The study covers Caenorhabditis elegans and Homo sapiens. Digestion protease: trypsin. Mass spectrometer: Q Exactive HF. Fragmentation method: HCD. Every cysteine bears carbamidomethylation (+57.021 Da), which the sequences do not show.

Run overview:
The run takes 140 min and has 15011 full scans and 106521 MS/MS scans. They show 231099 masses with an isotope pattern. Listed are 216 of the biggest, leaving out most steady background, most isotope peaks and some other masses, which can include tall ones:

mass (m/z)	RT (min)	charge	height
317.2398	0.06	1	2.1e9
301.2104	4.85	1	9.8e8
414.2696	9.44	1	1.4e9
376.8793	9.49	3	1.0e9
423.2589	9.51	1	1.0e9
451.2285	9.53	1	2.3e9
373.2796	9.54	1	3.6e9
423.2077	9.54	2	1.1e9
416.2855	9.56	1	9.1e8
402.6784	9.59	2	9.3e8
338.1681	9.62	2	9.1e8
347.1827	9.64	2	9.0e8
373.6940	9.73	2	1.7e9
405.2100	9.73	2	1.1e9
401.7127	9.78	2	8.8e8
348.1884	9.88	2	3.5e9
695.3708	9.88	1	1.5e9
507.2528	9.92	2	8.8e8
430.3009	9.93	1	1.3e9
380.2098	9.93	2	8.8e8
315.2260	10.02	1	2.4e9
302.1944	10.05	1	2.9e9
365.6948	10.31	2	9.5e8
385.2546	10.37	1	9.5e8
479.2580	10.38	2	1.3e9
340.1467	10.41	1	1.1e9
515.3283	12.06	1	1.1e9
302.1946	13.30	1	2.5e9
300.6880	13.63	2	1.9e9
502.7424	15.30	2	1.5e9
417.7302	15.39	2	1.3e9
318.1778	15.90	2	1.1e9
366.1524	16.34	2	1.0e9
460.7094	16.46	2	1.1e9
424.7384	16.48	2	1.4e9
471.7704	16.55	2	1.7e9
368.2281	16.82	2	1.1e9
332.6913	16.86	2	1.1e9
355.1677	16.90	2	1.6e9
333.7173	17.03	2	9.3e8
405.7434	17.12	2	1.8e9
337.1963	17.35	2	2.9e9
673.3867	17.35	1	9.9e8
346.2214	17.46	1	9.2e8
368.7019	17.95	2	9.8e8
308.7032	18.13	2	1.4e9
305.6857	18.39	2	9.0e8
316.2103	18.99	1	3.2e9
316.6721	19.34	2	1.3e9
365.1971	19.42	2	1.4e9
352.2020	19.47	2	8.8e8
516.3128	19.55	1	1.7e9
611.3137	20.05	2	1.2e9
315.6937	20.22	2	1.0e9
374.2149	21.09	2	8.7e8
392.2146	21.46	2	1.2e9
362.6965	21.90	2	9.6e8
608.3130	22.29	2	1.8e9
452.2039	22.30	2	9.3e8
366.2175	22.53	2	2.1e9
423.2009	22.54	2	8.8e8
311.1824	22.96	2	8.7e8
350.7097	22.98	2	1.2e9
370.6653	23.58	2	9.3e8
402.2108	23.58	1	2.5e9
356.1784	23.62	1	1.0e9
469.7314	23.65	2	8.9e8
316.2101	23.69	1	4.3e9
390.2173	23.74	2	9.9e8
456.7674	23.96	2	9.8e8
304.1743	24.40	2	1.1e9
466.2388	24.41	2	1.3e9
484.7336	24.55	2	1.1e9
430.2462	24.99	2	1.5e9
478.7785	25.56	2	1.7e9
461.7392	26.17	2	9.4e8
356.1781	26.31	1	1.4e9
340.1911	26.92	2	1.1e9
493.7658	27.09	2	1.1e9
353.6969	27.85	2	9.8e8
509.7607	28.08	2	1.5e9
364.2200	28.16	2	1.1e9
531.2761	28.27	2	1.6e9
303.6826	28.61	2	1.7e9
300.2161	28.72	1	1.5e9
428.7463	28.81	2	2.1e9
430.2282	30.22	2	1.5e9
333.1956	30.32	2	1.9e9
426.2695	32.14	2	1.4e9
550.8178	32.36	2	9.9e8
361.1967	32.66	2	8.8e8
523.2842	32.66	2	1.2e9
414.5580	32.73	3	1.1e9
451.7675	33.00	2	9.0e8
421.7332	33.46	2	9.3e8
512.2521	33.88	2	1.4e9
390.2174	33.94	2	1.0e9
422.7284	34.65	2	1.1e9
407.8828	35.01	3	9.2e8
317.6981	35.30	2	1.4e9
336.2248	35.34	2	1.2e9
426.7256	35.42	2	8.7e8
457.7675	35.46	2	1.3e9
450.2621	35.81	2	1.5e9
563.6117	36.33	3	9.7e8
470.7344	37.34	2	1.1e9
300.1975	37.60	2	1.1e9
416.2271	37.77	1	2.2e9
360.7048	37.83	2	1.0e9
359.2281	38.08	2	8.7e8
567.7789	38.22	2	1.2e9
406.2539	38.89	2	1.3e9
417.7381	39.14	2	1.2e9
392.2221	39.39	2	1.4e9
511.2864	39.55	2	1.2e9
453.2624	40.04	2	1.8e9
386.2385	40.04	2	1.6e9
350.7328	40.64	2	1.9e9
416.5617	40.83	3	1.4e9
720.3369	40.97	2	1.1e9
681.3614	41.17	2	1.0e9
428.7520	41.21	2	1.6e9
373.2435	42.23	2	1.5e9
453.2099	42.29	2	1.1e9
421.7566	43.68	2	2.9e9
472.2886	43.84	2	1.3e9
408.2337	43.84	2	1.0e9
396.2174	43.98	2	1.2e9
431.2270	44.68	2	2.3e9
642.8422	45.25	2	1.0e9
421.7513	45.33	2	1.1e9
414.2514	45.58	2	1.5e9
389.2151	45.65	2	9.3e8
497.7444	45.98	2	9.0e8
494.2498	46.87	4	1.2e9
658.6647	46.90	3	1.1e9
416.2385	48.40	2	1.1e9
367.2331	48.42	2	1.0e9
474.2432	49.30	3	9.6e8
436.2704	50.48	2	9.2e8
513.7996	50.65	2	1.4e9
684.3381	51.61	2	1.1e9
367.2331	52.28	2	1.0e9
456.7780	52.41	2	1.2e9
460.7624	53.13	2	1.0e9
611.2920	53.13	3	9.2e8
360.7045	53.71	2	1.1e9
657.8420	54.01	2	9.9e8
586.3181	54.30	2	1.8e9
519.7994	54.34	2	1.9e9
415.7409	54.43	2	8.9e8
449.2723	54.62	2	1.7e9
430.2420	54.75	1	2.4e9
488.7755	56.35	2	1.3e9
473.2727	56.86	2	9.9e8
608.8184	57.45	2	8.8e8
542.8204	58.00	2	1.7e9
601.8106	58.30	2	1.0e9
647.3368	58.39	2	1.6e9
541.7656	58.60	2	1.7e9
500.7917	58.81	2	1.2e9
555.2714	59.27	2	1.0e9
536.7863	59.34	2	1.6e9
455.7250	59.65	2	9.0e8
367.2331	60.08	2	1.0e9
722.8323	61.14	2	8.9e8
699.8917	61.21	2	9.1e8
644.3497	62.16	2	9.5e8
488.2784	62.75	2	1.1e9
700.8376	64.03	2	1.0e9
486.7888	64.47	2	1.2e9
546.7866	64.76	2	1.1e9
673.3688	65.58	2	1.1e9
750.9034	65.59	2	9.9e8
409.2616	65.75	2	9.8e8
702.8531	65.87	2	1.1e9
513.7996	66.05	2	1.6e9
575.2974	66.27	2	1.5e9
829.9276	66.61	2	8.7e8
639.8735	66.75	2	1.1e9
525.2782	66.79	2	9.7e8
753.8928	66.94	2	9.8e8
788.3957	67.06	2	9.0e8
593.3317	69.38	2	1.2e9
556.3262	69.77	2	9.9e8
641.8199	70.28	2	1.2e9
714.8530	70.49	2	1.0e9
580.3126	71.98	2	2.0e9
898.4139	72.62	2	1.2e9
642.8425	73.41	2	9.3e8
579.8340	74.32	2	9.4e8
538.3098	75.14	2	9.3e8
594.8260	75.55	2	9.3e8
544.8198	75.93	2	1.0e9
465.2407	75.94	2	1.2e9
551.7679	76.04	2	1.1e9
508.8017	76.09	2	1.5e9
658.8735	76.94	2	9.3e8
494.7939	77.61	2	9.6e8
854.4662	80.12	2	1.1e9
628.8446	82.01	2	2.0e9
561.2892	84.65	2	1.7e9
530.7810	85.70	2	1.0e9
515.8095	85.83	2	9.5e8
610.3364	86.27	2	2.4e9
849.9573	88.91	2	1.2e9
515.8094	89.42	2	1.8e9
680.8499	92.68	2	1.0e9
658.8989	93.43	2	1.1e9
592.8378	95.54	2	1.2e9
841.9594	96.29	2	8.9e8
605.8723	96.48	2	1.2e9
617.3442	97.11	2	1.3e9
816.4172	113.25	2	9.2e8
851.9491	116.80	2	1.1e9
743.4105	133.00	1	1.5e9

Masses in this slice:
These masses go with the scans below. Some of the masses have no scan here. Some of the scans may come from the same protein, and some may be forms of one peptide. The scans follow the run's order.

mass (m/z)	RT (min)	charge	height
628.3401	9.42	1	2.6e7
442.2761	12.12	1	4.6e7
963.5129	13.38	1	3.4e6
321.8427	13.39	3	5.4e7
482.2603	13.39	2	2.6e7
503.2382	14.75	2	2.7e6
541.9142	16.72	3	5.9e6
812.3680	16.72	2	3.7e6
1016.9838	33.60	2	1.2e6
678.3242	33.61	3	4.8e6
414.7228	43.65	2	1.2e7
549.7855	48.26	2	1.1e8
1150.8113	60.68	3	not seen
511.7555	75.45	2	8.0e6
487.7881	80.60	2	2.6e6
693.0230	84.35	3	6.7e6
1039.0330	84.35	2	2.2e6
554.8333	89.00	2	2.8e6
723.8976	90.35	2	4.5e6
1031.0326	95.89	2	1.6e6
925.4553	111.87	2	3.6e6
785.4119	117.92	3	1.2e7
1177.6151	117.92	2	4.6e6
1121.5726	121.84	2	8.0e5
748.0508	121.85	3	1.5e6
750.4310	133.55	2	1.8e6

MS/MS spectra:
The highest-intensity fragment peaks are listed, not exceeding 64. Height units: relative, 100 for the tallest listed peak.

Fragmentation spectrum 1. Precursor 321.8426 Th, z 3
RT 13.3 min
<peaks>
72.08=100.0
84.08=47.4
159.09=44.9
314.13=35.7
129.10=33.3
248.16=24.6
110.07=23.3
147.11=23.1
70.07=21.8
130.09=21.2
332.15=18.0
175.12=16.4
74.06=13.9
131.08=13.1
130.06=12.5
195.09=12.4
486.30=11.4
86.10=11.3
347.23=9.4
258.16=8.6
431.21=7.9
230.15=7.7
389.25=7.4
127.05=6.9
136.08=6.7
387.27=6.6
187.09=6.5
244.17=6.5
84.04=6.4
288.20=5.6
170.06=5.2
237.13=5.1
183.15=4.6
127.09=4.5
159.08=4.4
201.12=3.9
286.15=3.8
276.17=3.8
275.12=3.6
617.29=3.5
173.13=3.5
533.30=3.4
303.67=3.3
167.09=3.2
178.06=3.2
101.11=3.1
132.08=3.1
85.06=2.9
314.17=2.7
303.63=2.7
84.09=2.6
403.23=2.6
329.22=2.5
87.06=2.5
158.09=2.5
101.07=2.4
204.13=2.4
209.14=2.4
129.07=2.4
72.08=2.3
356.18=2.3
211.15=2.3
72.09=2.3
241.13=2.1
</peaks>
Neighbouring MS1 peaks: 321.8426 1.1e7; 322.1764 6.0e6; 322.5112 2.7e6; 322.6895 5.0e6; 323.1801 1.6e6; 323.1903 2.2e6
Proposed peptides:
* GHHVWVTK, very high, 99%
Protein: Large ribosomal subunit protein mL46 (MRPL46, Q9H2W6, Homo sapiens)
Ion assignments: 72.08 -> imm V, 84.08 -> imm K-NH3, 159.09 -> imm W, 314.13 -> b3-H2O, 129.10 -> y1-H2O, 248.16 -> y2, 110.07 -> imm H, 147.11 -> y1, 130.09 -> y1-NH3, 332.15 -> b3, 74.06 -> y1²⁺, 195.09 -> b2, 347.23 -> y3, 258.16 -> int VW-CO, 431.21 -> b4, 230.15 -> y2-H2O, 237.13 -> int HV, 201.12 -> int VT, 286.15 -> int VW, 275.12 -> int HH, 617.29 -> b5, 173.13 -> int VT-CO, 533.30 -> y4, 167.09 -> a2, 101.11 -> imm K, 329.22 -> y3-H2O, 209.14 -> int HV-CO

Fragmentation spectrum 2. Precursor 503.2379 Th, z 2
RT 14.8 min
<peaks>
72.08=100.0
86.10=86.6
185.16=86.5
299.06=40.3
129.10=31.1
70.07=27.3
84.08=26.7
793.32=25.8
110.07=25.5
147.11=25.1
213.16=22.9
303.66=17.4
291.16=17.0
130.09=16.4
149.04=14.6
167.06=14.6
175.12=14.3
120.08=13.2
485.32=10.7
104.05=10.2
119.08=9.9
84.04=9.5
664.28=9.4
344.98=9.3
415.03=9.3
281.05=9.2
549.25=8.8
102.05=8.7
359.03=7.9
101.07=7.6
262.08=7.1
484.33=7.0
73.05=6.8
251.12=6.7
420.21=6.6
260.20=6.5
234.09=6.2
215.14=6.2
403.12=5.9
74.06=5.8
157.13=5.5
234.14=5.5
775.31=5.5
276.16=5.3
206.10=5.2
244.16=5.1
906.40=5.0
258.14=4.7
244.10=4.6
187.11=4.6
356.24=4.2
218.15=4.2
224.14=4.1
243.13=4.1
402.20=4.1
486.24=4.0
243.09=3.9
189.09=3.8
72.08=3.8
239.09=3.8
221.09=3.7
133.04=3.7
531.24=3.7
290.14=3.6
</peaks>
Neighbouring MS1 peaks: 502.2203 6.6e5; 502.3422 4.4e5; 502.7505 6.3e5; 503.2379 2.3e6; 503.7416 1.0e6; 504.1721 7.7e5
Proposed peptides:
* VLEDEEGSK, very high, 99%
Protein: Exosome complex component RRP42 (EXOSC7, Q15024, Homo sapiens)
Ion assignments: 72.08 -> imm V, 86.10 -> imm L/I, 185.16 -> a2, 129.10 -> y1-H2O, 84.08 -> imm K-NH3, 793.32 -> y7, 147.11 -> y1, 213.16 -> b2, 291.16 -> y3, 130.09 -> y1-NH3, 84.04 -> imm E-H2O, 664.28 -> y6, 549.25 -> y5, 102.05 -> imm E, 420.21 -> y4, 215.14 -> int LE-CO, 234.14 -> y2, 775.31 -> y7-H2O, 906.40 -> y8, 243.13 -> int LE, 402.20 -> y4-H2O, 531.24 -> y5-H2O

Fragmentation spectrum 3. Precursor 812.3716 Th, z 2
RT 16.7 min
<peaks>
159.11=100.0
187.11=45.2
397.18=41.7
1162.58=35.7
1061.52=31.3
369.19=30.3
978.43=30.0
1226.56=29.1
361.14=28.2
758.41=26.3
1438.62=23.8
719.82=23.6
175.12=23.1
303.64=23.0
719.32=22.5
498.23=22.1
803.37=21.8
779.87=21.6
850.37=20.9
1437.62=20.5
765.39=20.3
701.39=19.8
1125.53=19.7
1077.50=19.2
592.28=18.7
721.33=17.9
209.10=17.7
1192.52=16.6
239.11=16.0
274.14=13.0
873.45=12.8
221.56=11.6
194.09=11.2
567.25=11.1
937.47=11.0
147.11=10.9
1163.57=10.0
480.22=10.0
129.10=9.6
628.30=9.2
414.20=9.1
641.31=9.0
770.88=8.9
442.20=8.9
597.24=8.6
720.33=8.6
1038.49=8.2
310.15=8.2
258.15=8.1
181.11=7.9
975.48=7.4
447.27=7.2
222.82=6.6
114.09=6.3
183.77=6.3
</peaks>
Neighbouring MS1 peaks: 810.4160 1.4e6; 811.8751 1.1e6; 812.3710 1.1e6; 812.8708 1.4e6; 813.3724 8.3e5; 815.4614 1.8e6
Proposed peptides:
* SVSGTDVQEECREK, high, 90%
Protein: Nuclear autoantigenic sperm protein (NASP, P49321, Homo sapiens)
Ion assignments: 159.11 -> a2, 187.11 -> b2, 978.43 -> y7, 361.14 -> int SGTD, 1438.62 -> y12 iso1, 719.82 -> y12²⁺ iso1, 719.32 -> y12²⁺, 803.37 -> precursor-H2O²⁺, 850.37 -> y6, 1437.62 -> y12, 1077.50 -> y8, 592.28 -> y4, 721.33 -> y5, 1192.52 -> y9, 274.14 -> b3, 147.11 -> y1, 129.10 -> y1-H2O, 628.30 -> b7-H2O, 414.20 -> b5-H2O, 258.15 -> y2-H2O

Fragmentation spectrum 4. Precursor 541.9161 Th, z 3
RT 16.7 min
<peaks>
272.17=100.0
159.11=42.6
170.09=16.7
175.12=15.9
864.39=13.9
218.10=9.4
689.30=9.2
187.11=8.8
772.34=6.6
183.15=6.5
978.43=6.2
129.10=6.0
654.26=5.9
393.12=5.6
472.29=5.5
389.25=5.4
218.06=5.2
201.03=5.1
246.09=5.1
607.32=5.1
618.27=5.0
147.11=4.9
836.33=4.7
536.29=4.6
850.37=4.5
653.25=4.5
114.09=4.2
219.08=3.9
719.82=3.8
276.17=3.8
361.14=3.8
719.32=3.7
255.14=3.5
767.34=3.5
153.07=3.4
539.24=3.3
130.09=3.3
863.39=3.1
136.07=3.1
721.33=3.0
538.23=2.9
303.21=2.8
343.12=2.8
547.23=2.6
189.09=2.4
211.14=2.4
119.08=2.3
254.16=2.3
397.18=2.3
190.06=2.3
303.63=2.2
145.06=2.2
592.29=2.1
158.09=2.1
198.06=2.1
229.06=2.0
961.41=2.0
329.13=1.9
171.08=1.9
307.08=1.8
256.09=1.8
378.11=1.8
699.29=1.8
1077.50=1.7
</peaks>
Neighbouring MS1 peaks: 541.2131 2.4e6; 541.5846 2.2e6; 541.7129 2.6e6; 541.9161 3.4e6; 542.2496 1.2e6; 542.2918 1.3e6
Same neutral mass as scan 3, at another charge and at about the same time. Recurring here: that scan's b2, y1, y4, y5, y6, y7, y8 and y12²⁺.
Proposed peptides:
* SVSGTDVQEECREK, high, 90%
Protein: Nuclear autoantigenic sperm protein (NASP, P49321, Homo sapiens)
Ion assignments: 159.11 -> a2, 187.11 -> b2, 978.43 -> y7, 129.10 -> y1-H2O, 147.11 -> y1, 850.37 -> y6, 719.82 -> y12²⁺ iso1, 361.14 -> int SGTD, 719.32 -> y12²⁺, 130.09 -> y1-NH3, 721.33 -> y5, 547.23 -> b6, 592.29 -> y4, 961.41 -> y7-NH3, 1077.50 -> y8
Likely interfering peptide: NMM(ox)AACDPR/2 at m/z 541.21, with 175.12 -> y1, 272.17 -> y2, 393.12 -> b3, 618.27 -> y5, 689.30 -> y6, 836.33 -> y7

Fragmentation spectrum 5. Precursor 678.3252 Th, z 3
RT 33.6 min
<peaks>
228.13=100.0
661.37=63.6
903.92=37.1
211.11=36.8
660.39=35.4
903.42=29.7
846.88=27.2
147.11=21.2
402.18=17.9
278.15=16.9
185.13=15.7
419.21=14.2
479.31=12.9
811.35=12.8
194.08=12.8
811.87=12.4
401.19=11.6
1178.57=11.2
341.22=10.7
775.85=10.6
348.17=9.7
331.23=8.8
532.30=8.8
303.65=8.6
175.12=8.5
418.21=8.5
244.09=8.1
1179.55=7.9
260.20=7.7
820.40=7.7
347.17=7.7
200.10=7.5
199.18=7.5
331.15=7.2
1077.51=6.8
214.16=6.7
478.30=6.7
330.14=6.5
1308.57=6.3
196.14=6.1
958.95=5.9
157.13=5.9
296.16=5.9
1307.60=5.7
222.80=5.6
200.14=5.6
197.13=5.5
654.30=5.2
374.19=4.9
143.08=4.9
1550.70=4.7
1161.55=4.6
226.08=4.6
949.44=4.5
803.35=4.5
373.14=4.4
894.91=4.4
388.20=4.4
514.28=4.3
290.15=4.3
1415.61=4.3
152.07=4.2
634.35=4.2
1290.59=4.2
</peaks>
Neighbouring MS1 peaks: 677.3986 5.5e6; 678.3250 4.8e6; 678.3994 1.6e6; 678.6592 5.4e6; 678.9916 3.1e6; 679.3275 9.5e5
Proposed peptides:
* VQIAANEETQEREEQMK, very high, 99%
Protein: Nuclear autoantigenic sperm protein (NASP, P49321, Homo sapiens)
Ion assignments: 228.13 -> b2, 903.92 -> y15²⁺ iso1, 211.11 -> b2-NH3, 903.42 -> y15²⁺, 846.88 -> y14²⁺, 147.11 -> y1, 402.18 -> y6-NH3²⁺, 278.15 -> y2, 185.13 -> int IA, 811.35 -> y13²⁺, 1178.57 -> y9, 341.22 -> b3, 775.85 -> y12²⁺, 244.09 -> int NE, 820.40 -> y6, 1077.51 -> y8, 958.95 -> y16-NH3²⁺, 157.13 -> int IA-CO, 1307.60 -> y10, 200.14 -> a2, 654.30 -> y10²⁺, 143.08 -> int AA, 1550.70 -> y12, 226.08 -> int NE-H2O, 949.44 -> y7, 373.14 -> int NEE, 894.91 -> y15-NH3²⁺, 388.20 -> y3-H2O

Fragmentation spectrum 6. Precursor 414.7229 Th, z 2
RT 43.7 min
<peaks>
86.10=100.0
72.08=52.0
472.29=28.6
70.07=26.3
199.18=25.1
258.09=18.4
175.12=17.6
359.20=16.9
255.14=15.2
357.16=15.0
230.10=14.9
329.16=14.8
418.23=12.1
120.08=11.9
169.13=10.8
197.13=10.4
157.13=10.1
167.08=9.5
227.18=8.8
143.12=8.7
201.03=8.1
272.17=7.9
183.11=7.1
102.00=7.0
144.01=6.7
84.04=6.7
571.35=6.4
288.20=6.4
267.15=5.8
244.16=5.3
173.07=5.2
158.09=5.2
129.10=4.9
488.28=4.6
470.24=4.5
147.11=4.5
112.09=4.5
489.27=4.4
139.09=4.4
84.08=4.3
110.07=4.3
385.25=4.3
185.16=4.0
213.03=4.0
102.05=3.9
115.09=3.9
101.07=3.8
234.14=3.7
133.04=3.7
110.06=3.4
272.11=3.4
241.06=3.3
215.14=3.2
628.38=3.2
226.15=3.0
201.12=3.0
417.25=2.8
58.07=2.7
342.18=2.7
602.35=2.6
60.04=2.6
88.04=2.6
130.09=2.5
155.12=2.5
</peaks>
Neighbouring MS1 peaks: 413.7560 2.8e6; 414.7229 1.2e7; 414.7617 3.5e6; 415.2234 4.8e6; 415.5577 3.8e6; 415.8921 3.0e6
Proposed peptides:
* T(-h2o)LCISPR, high, 85%
Protein: Exosome complex component RRP42 (EXOSC7, Q15024, Homo sapiens)
Ion assignments: 86.10 -> imm L/I, 472.29 -> y4, 70.07 -> imm P, 175.12 -> y1, 359.20 -> y3, 255.14 -> y2-NH3, 357.16 -> b3, 329.16 -> a3, 169.13 -> a2, 197.13 -> b2, 272.17 -> y2, 183.11 -> int IS-H2O, 158.09 -> y1-NH3, 470.24 -> b4, 112.09 -> imm R-NH3, 133.04 -> imm C(cam), 201.12 -> int IS, 342.18 -> y3-NH3, 60.04 -> imm S

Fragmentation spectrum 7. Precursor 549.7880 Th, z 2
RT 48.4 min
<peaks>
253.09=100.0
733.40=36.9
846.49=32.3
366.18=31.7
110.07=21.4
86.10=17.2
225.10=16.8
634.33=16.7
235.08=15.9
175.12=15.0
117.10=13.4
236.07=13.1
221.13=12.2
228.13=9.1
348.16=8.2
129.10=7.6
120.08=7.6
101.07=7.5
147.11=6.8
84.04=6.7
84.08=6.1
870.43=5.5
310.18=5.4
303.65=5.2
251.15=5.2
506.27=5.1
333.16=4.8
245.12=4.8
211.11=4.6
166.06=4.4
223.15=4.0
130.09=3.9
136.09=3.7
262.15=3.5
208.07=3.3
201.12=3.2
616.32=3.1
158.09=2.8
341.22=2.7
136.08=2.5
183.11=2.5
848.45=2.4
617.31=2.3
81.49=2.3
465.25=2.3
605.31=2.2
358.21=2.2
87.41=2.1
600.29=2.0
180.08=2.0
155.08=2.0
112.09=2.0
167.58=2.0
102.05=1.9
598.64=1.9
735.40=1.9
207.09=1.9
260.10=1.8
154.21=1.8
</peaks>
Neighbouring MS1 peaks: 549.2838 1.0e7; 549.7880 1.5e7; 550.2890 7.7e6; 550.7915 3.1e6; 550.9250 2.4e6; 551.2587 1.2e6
Proposed peptides:
* DHLVQMLSR, very high, 99%
Protein: NLR family member X1 (NLRX1, Q86UT6, Homo sapiens)
Ion assignments: 253.09 -> b2, 733.40 -> y6, 846.49 -> y7, 366.18 -> b3, 110.07 -> imm H, 86.10 -> imm L/I, 225.10 -> a2, 634.33 -> y5, 235.08 -> b2-H2O, 175.12 -> y1, 228.13 -> int VQ, 348.16 -> b3-H2O, 101.07 -> imm Q, 84.04 -> imm Q-NH3, 251.15 -> int HL, 506.27 -> y4, 245.12 -> y2-NH3, 223.15 -> int HL-CO, 262.15 -> y2, 201.12 -> int LS, 616.32 -> y5-H2O, 158.09 -> y1-NH3, 341.22 -> int LVQ, 183.11 -> int LS-H2O, 617.31 -> y5-NH3, 465.25 -> b4, 358.21 -> y3-NH3, 112.09 -> imm R-NH3, 260.10 -> int QM

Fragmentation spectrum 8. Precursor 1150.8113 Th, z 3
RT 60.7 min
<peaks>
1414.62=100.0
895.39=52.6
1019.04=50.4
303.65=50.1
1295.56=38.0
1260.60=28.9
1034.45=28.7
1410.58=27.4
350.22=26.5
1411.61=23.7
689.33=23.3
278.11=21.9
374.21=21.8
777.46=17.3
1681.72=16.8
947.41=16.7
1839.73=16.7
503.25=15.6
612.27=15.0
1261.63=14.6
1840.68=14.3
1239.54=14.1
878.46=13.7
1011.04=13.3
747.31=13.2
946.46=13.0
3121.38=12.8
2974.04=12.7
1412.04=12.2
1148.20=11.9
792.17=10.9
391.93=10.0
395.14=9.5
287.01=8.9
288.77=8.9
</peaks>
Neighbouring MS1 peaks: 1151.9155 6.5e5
Proposed peptides:
* YNAESTERESQDTVAENDDGGFSEEWEAQR selected as M+1, high, 90%
Protein: Presenilin-1 (PSEN1, P49768, Homo sapiens)
Ion assignments: 1295.56 -> b11, 1034.45 -> y8, 1410.58 -> b12, 689.33 -> y5, 278.11 -> b2, 374.21 -> y3, 1681.72 -> b15, 947.41 -> y7, 1839.73 -> y16, 503.25 -> y4, 747.31 -> b13-H2O²⁺

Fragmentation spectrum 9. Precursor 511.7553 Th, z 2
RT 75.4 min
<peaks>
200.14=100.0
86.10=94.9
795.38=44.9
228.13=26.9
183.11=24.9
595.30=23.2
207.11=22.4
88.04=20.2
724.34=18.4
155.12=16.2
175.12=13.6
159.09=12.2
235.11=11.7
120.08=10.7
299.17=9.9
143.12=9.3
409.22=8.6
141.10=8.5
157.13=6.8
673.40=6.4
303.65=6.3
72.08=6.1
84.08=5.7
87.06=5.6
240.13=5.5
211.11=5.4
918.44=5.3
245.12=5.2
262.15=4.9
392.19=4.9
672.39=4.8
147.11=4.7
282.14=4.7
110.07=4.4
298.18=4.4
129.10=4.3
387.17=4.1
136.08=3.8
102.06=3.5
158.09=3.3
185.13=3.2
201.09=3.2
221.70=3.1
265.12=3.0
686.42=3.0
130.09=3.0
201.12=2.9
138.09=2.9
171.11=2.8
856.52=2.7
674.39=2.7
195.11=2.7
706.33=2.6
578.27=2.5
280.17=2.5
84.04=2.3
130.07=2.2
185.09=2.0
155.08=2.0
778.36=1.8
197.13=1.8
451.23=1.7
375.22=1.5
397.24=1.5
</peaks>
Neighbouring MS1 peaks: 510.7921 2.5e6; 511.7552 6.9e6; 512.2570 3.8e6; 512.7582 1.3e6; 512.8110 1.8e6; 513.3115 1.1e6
Proposed peptides:
* NLAEWFSR, very high, 99%
Protein: NLR family member X1 (NLRX1, Q86UT6, Homo sapiens)
Ion assignments: 200.14 -> a2, 86.10 -> imm L/I, 795.38 -> y6, 228.13 -> b2, 595.30 -> y4, 207.11 -> int FS-CO, 724.34 -> y5, 175.12 -> y1, 159.09 -> imm W, 235.11 -> int FS, 120.08 -> imm F, 299.17 -> b3, 409.22 -> y3, 157.13 -> int LA-CO, 87.06 -> a1, 211.11 -> b2-NH3, 245.12 -> y2-NH3, 262.15 -> y2, 392.19 -> y3-NH3, 282.14 -> b3-NH3, 387.17 -> int AEW, 102.06 -> imm E, 158.09 -> y1-NH3, 185.13 -> int LA, 201.09 -> int AE, 706.33 -> y5-H2O, 578.27 -> y4-NH3, 84.04 -> imm E-H2O

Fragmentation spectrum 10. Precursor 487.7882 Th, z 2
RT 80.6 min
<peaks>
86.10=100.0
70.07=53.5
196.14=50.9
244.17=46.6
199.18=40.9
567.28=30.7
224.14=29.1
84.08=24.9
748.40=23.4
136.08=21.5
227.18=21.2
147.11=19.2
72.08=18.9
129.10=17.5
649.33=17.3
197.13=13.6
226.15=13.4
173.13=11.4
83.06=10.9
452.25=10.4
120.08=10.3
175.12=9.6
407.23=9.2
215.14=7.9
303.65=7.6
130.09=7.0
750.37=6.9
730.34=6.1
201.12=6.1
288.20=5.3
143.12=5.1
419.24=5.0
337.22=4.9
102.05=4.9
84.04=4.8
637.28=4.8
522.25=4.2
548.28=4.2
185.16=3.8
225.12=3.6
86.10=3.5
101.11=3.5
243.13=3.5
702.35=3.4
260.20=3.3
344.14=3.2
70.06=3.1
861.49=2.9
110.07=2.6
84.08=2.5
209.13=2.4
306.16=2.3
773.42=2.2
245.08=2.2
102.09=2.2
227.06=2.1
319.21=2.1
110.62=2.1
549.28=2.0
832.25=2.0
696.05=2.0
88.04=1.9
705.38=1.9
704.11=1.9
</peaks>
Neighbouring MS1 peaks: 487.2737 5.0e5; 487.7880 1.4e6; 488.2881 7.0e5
Proposed peptides:
* LLVTELMR, very high, 99%
Protein: HAUS augmin-like complex subunit 4 (HAUS4, Q9H6D7, Homo sapiens)
Ion assignments: 86.10 -> imm L/I, 199.18 -> a2, 748.40 -> y6, 227.18 -> b2, 72.08 -> imm V, 649.33 -> y5, 175.12 -> y1, 419.24 -> y3, 102.05 -> imm E, 84.04 -> imm E-H2O, 548.28 -> y4, 861.49 -> y7, 306.16 -> y2

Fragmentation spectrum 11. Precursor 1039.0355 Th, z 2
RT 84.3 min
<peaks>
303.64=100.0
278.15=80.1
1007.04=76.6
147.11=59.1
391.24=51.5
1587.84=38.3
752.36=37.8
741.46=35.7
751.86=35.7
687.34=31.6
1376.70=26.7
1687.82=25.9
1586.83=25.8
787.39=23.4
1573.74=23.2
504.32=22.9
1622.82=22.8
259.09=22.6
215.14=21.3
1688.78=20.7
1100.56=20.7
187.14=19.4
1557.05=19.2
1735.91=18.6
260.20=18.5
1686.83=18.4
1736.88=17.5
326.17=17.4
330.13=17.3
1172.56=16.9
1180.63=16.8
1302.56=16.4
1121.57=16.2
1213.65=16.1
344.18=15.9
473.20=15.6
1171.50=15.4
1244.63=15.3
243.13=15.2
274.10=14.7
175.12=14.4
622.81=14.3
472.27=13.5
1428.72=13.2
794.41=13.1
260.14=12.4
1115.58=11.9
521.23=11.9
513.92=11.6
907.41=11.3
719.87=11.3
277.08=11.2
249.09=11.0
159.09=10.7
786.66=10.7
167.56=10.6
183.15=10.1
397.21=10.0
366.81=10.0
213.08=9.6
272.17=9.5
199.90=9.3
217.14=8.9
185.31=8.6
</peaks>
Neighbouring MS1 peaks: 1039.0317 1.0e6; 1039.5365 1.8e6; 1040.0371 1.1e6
Proposed peptides:
* LETM(ox)PLYLEDDIRPDIK, high, 90%
Protein: Stearoyl-CoA desaturase (SCD, O00767, Homo sapiens)
Ion assignments: 147.11 -> y1, 741.46 -> y6, 1376.70 -> y11, 1586.83 -> y13, 215.14 -> a2, 1100.56 -> y9, 260.20 -> y2, 326.17 -> b3-H2O, 1213.65 -> y10, 344.18 -> b3, 473.20 -> b4-H2O, 243.13 -> b2, 472.27 -> y4
Likely interfering peptide: TLQM(ox)LRENLEEEAIIMK/2 at m/z 1039.04, with 278.15 -> y2, 391.24 -> y3, 504.32 -> y4, 1115.58 -> b9, 1244.63 -> b10, 1573.74 -> b13, 1587.84 -> y13, 1686.83 -> b14

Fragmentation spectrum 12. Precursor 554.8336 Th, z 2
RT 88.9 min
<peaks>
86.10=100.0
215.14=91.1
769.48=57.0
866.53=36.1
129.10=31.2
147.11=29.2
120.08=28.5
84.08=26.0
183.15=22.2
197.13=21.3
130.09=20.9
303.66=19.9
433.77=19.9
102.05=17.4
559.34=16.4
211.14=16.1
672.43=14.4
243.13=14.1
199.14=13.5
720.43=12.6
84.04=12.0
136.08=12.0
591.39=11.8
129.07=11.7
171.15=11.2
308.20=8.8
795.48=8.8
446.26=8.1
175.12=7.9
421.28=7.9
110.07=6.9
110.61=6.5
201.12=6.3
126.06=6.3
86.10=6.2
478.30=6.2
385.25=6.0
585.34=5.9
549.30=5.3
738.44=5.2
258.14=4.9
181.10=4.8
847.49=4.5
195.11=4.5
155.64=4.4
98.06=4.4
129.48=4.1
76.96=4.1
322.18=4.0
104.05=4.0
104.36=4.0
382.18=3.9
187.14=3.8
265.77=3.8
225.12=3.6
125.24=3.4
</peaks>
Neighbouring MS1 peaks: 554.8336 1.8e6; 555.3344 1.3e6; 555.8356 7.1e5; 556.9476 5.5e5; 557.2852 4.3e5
Proposed peptides:
* EIPPLLGLEK, very high, 99%
Protein: HAUS augmin-like complex subunit 4 (HAUS4, Q9H6D7, Homo sapiens)
Ion assignments: 86.10 -> imm L/I, 215.14 -> a2, 769.48 -> y7, 866.53 -> y8, 129.10 -> y1-H2O, 147.11 -> y1, 84.08 -> imm K-NH3, 183.15 -> int IP-CO, 130.09 -> y1-NH3, 433.77 -> y8²⁺, 102.05 -> a1, 559.34 -> y5, 211.14 -> int IP, 672.43 -> y6, 243.13 -> b2, 720.43 -> b7, 84.04 -> imm E-H2O, 591.39 -> int PPLLGL, 308.20 -> int IPP, 446.26 -> y4, 421.28 -> int IPPL, 478.30 -> int PPLLG, 385.25 -> y7²⁺, 258.14 -> y2-H2O, 195.11 -> int PP, 322.18 -> b3-H2O, 225.12 -> b2-H2O

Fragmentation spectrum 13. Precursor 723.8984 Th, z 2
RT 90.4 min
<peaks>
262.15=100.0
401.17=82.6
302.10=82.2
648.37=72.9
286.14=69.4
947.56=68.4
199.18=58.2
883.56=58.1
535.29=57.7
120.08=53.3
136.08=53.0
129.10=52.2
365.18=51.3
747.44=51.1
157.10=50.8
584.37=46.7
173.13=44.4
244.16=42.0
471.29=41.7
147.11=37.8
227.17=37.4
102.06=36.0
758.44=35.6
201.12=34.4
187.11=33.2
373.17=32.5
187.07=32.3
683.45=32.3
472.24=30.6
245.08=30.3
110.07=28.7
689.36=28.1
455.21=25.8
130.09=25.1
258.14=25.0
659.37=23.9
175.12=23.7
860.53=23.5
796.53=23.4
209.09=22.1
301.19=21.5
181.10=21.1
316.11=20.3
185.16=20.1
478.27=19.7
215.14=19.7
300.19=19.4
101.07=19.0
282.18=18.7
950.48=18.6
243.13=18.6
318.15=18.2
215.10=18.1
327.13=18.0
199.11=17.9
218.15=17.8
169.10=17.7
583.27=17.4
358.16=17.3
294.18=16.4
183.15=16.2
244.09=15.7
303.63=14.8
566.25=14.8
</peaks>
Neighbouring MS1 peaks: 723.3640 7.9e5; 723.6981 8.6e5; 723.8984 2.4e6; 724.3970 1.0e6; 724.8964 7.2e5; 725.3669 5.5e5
Proposed peptides:
* VGEDVSLVLGIM(ox)AK, very high, 99%
Protein: NLR family member X1 (NLRX1, Q86UT6, Homo sapiens)
Ion assignments: 401.17 -> b4, 302.10 -> int GED, 648.37 -> y6, 286.14 -> b3, 947.56 -> y9, 883.56 -> y9-CH4SO, 535.29 -> y5, 129.10 -> a2, 365.18 -> y3, 747.44 -> y7, 157.10 -> b2, 584.37 -> y6-CH4SO, 471.29 -> y5-CH4SO, 147.11 -> y1, 102.06 -> imm E, 201.12 -> y2-NH3, 373.17 -> a4, 683.45 -> y7-CH4SO, 130.09 -> y1-NH3, 258.14 -> a3, 860.53 -> y8, 796.53 -> y8-CH4SO, 301.19 -> y3-CH4SO, 478.27 -> y4, 300.19 -> int VSL, 282.18 -> int VSL-H2O, 318.15 -> int GIM(ox), 218.15 -> y2

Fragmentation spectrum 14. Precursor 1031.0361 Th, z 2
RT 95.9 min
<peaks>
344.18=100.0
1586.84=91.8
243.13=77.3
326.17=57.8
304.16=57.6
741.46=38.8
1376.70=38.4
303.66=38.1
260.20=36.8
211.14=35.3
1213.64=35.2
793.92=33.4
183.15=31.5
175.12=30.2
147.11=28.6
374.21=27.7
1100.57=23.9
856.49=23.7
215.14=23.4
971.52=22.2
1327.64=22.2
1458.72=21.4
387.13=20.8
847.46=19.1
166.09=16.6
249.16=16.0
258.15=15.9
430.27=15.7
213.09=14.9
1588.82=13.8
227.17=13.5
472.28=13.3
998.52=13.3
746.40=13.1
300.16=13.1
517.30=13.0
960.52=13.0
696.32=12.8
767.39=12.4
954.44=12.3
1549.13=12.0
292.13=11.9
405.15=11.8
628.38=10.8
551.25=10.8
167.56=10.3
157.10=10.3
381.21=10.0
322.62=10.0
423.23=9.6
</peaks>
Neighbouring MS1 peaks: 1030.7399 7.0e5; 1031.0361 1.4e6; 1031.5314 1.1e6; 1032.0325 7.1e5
Against scan 11, the neutral mass is about 16.00 Da lighter. Shared peaks include that scan's y1, y2, y4, y6, y9, y10, y11 and y13.
Proposed peptides:
* LETMPLYLEDDIRPDIK, high, 90%
Protein: Stearoyl-CoA desaturase (SCD, O00767, Homo sapiens)
Ion assignments: 344.18 -> b3, 1586.84 -> y13, 243.13 -> b2, 326.17 -> b3-H2O, 741.46 -> y6, 1376.70 -> y11, 260.20 -> y2, 211.14 -> int PL, 1213.64 -> y10, 793.92 -> y13²⁺, 183.15 -> int PL-CO, 147.11 -> y1, 374.21 -> int PLY, 1100.57 -> y9, 856.49 -> y7, 215.14 -> a2, 971.52 -> y8, 213.09 -> int PD, 472.28 -> y4, 628.38 -> y5

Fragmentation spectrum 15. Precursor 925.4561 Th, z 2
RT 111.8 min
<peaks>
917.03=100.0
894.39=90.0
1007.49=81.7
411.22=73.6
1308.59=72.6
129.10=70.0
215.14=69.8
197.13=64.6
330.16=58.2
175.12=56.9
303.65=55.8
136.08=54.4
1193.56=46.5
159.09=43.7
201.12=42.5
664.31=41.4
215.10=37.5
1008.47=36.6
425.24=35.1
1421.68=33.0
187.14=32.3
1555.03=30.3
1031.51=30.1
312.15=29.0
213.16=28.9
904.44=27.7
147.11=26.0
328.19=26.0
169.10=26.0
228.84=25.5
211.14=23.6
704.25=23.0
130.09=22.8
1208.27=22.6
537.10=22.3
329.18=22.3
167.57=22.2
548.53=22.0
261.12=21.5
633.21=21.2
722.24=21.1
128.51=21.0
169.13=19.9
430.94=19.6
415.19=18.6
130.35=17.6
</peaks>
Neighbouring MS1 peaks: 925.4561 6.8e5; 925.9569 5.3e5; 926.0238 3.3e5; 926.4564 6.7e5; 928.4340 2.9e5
Proposed peptides:
* VDLTLDWLTETSEEAK, very high, 99%
Protein: Nuclear autoantigenic sperm protein (NASP, P49321, Homo sapiens)
Ion assignments: 894.39 -> y8, 1007.49 -> y9, 411.22 -> b4-H2O, 1308.59 -> y11, 129.10 -> y1-H2O, 215.14 -> int LT, 197.13 -> int LT-H2O, 330.16 -> y3-NH3, 1193.56 -> y10, 159.09 -> imm W, 201.12 -> y2-NH3, 664.31 -> y6, 215.10 -> b2, 1421.68 -> y12, 187.14 -> int LT-CO, 147.11 -> y1, 328.19 -> b3, 130.09 -> y1-NH3, 329.18 -> y3-H2O, 415.19 -> int LDW

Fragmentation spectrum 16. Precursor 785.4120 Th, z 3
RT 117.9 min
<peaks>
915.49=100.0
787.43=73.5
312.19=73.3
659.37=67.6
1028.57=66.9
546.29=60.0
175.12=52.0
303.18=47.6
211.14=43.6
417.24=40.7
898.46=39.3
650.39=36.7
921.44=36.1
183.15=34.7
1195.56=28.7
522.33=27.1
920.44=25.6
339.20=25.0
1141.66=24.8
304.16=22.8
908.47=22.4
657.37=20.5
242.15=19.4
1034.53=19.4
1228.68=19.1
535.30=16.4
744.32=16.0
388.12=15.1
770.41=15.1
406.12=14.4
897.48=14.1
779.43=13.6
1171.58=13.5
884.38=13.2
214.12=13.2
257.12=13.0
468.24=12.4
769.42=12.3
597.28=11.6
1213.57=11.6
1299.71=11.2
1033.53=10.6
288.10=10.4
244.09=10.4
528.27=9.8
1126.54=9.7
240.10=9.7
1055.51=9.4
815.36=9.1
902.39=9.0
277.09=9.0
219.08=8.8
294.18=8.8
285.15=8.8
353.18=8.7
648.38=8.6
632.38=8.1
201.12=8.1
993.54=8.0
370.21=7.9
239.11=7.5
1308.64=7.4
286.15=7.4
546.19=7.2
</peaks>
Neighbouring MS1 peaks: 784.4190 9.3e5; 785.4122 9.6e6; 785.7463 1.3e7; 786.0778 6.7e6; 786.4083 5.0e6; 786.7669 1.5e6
Proposed peptides:
* PLTPLQEEM(ox)ASLLQQIEIER, very high, 99%
Protein: Large ribosomal subunit protein mL46 (MRPL46, Q9H2W6, Homo sapiens)
Ion assignments: 915.49 -> y7, 787.43 -> y6, 312.19 -> b3, 659.37 -> y5, 1028.57 -> y8, 546.29 -> y4, 175.12 -> y1, 211.14 -> b2, 417.24 -> y3, 898.46 -> y7-NH3, 650.39 -> b6, 183.15 -> a2, 1195.56 -> b11-H2O, 522.33 -> b5, 339.20 -> int PLQ, 1141.66 -> y9, 304.16 -> y2, 908.47 -> b8, 242.15 -> int LQ, 1228.68 -> y10, 744.32 -> int PLQEEM(ox), 388.12 -> int EEM(ox)-H2O, 406.12 -> int EEM(ox), 897.48 -> y7-H2O, 779.43 -> b7, 257.12 -> int QQ, 468.24 -> int PLQE, 769.42 -> y6-H2O, 1213.57 -> b11, 1126.54 -> b10, 1055.51 -> b9, 277.09 -> int EM(ox), 219.08 -> int M(ox)A, 294.18 -> b3-H2O, 632.38 -> b6-H2O, 201.12 -> int SL, 370.21 -> int LQQ, 1308.64 -> b12-H2O, 286.15 -> y2-H2O

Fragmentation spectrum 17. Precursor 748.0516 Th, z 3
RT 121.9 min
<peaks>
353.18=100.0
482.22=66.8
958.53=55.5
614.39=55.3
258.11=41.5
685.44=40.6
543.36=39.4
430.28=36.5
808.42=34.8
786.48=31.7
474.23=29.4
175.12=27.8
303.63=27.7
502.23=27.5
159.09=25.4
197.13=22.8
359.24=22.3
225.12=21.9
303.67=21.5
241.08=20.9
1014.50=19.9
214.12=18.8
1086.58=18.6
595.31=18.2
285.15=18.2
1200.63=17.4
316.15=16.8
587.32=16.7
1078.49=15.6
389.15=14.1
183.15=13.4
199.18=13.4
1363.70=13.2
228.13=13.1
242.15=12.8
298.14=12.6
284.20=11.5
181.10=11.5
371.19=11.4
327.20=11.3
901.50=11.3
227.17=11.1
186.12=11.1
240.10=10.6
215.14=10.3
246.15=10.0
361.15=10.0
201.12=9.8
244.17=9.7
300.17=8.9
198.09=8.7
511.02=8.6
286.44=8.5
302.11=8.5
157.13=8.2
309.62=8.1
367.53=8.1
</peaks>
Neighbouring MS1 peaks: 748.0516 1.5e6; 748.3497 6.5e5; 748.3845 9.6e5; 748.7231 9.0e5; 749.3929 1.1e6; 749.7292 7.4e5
Proposed peptides:
* (pyro)-QLQELNVAYNGAGDTAALALAR, very high, 99%
Protein: NLR family member X1 (NLRX1, Q86UT6, Homo sapiens)
Ion assignments: 353.18 -> b3, 482.22 -> b4, 958.53 -> y10, 614.39 -> y6, 258.11 -> int QE, 685.44 -> y7, 543.36 -> y5, 430.28 -> y4, 808.42 -> b7, 786.48 -> y8, 175.12 -> y1, 197.13 -> a2, 359.24 -> y3, 225.12 -> b2, 214.12 -> int NV, 1086.58 -> y12, 595.31 -> b5, 285.15 -> int NVA, 1200.63 -> y13, 1363.70 -> y14, 228.13 -> int LN, 242.15 -> int LQ, 371.19 -> int LQE, 327.20 -> int LNV, 901.50 -> y9, 186.12 -> int NV-CO, 240.10 -> int QE-H2O, 246.15 -> y2

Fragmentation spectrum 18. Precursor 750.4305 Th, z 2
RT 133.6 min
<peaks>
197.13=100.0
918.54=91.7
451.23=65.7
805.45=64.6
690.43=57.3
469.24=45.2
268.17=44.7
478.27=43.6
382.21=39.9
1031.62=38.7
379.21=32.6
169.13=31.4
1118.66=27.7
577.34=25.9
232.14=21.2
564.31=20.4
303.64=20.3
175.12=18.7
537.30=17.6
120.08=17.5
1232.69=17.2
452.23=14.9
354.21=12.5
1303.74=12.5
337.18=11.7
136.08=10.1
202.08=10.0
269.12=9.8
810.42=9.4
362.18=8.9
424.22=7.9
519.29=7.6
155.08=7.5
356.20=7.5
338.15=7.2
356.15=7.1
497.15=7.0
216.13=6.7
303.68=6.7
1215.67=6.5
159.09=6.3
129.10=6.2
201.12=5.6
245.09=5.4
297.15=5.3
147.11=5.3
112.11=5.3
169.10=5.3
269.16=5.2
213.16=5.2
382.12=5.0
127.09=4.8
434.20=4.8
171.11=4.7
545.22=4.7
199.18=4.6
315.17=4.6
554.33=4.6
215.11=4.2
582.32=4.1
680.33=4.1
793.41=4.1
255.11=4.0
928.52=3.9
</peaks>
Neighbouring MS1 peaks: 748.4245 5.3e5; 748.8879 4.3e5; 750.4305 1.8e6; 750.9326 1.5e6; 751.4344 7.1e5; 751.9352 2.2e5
Proposed peptides:
* VPAADKAPYLQKAK, high, 90%
Protein: Histone-lysine N-methyltransferase 2D (KMT2D, O14686, Homo sapiens)
Ion assignments: 197.13 -> b2, 918.54 -> y8, 268.17 -> b3, 169.13 -> a2, 564.31 -> b6-H2O, 1232.69 -> y11, 1303.74 -> y12, 136.08 -> imm Y, 1215.67 -> y11-NH3, 129.10 -> y1-H2O, 201.12 -> y2-NH3, 147.11 -> y1, 315.17 -> int ADK, 554.33 -> a6, 582.32 -> b6

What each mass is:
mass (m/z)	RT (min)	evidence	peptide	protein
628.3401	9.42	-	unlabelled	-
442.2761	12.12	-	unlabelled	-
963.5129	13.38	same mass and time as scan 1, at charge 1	GHHVWVTK	MRPL46
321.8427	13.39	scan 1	GHHVWVTK	MRPL46
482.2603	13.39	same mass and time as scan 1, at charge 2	GHHVWVTK	MRPL46
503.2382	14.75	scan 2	VLEDEEGSK	EXOSC7
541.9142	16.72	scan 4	SVSGTDVQEECREK	NASP
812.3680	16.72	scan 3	SVSGTDVQEECREK	NASP
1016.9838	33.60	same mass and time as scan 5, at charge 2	VQIAANEETQEREEQMK	NASP
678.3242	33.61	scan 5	VQIAANEETQEREEQMK	NASP
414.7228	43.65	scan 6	T(-h2o)LCISPR	EXOSC7
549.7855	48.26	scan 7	DHLVQMLSR	NLRX1
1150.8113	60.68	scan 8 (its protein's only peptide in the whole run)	YNAESTERESQDTVAENDDGGFSEEWEAQR selected as M+1	PSEN1 (rests on one peptide)
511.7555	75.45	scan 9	NLAEWFSR	NLRX1
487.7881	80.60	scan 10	LLVTELMR	HAUS4
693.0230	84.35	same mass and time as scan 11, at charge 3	LETM(ox)PLYLEDDIRPDIK	SCD
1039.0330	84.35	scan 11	LETM(ox)PLYLEDDIRPDIK	SCD
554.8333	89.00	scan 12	EIPPLLGLEK	HAUS4
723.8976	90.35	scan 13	VGEDVSLVLGIM(ox)AK	NLRX1
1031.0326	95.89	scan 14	LETMPLYLEDDIRPDIK	SCD
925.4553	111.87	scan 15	VDLTLDWLTETSEEAK	NASP
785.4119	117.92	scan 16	PLTPLQEEM(ox)ASLLQQIEIER	MRPL46
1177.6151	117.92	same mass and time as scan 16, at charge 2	PLTPLQEEM(ox)ASLLQQIEIER	MRPL46
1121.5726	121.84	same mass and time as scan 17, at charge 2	(pyro)-QLQELNVAYNGAGDTAALALAR	NLRX1
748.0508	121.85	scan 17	(pyro)-QLQELNVAYNGAGDTAALALAR	NLRX1
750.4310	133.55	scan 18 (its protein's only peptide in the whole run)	VPAADKAPYLQKAK	KMT2D (rests on one peptide)

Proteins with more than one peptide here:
- Scans 1 and 16: 2 peptides of Large ribosomal subunit protein mL46 (MRPL46, Q9H2W6, Homo sapiens). These scans cover residues 62-81 and 250-257 of its 279 residues.
- Scans 2 and 6: 2 peptides of Exosome complex component RRP42 (EXOSC7, Q15024, Homo sapiens). These scans cover residues 123-129 and 170-178 of its 291 residues.
- Scans 3, 4, 5 and 15: 3 peptides of Nuclear autoantigenic sperm protein (NASP, P49321, Homo sapiens). These scans cover residues 199-214, 244-257 and 456-472 of its 788 residues.
- Scans 7, 9, 13 and 17: 4 peptides of NLR family member X1 (NLRX1, Q86UT6, Homo sapiens). These scans cover residues 85-92, 348-356, 529-542 and 836-857 of its 975 residues.
- Scans 10 and 12: 2 peptides of HAUS augmin-like complex subunit 4 (HAUS4, Q9H6D7, Homo sapiens). These scans cover residues 119-126 and 135-144 of its 363 residues.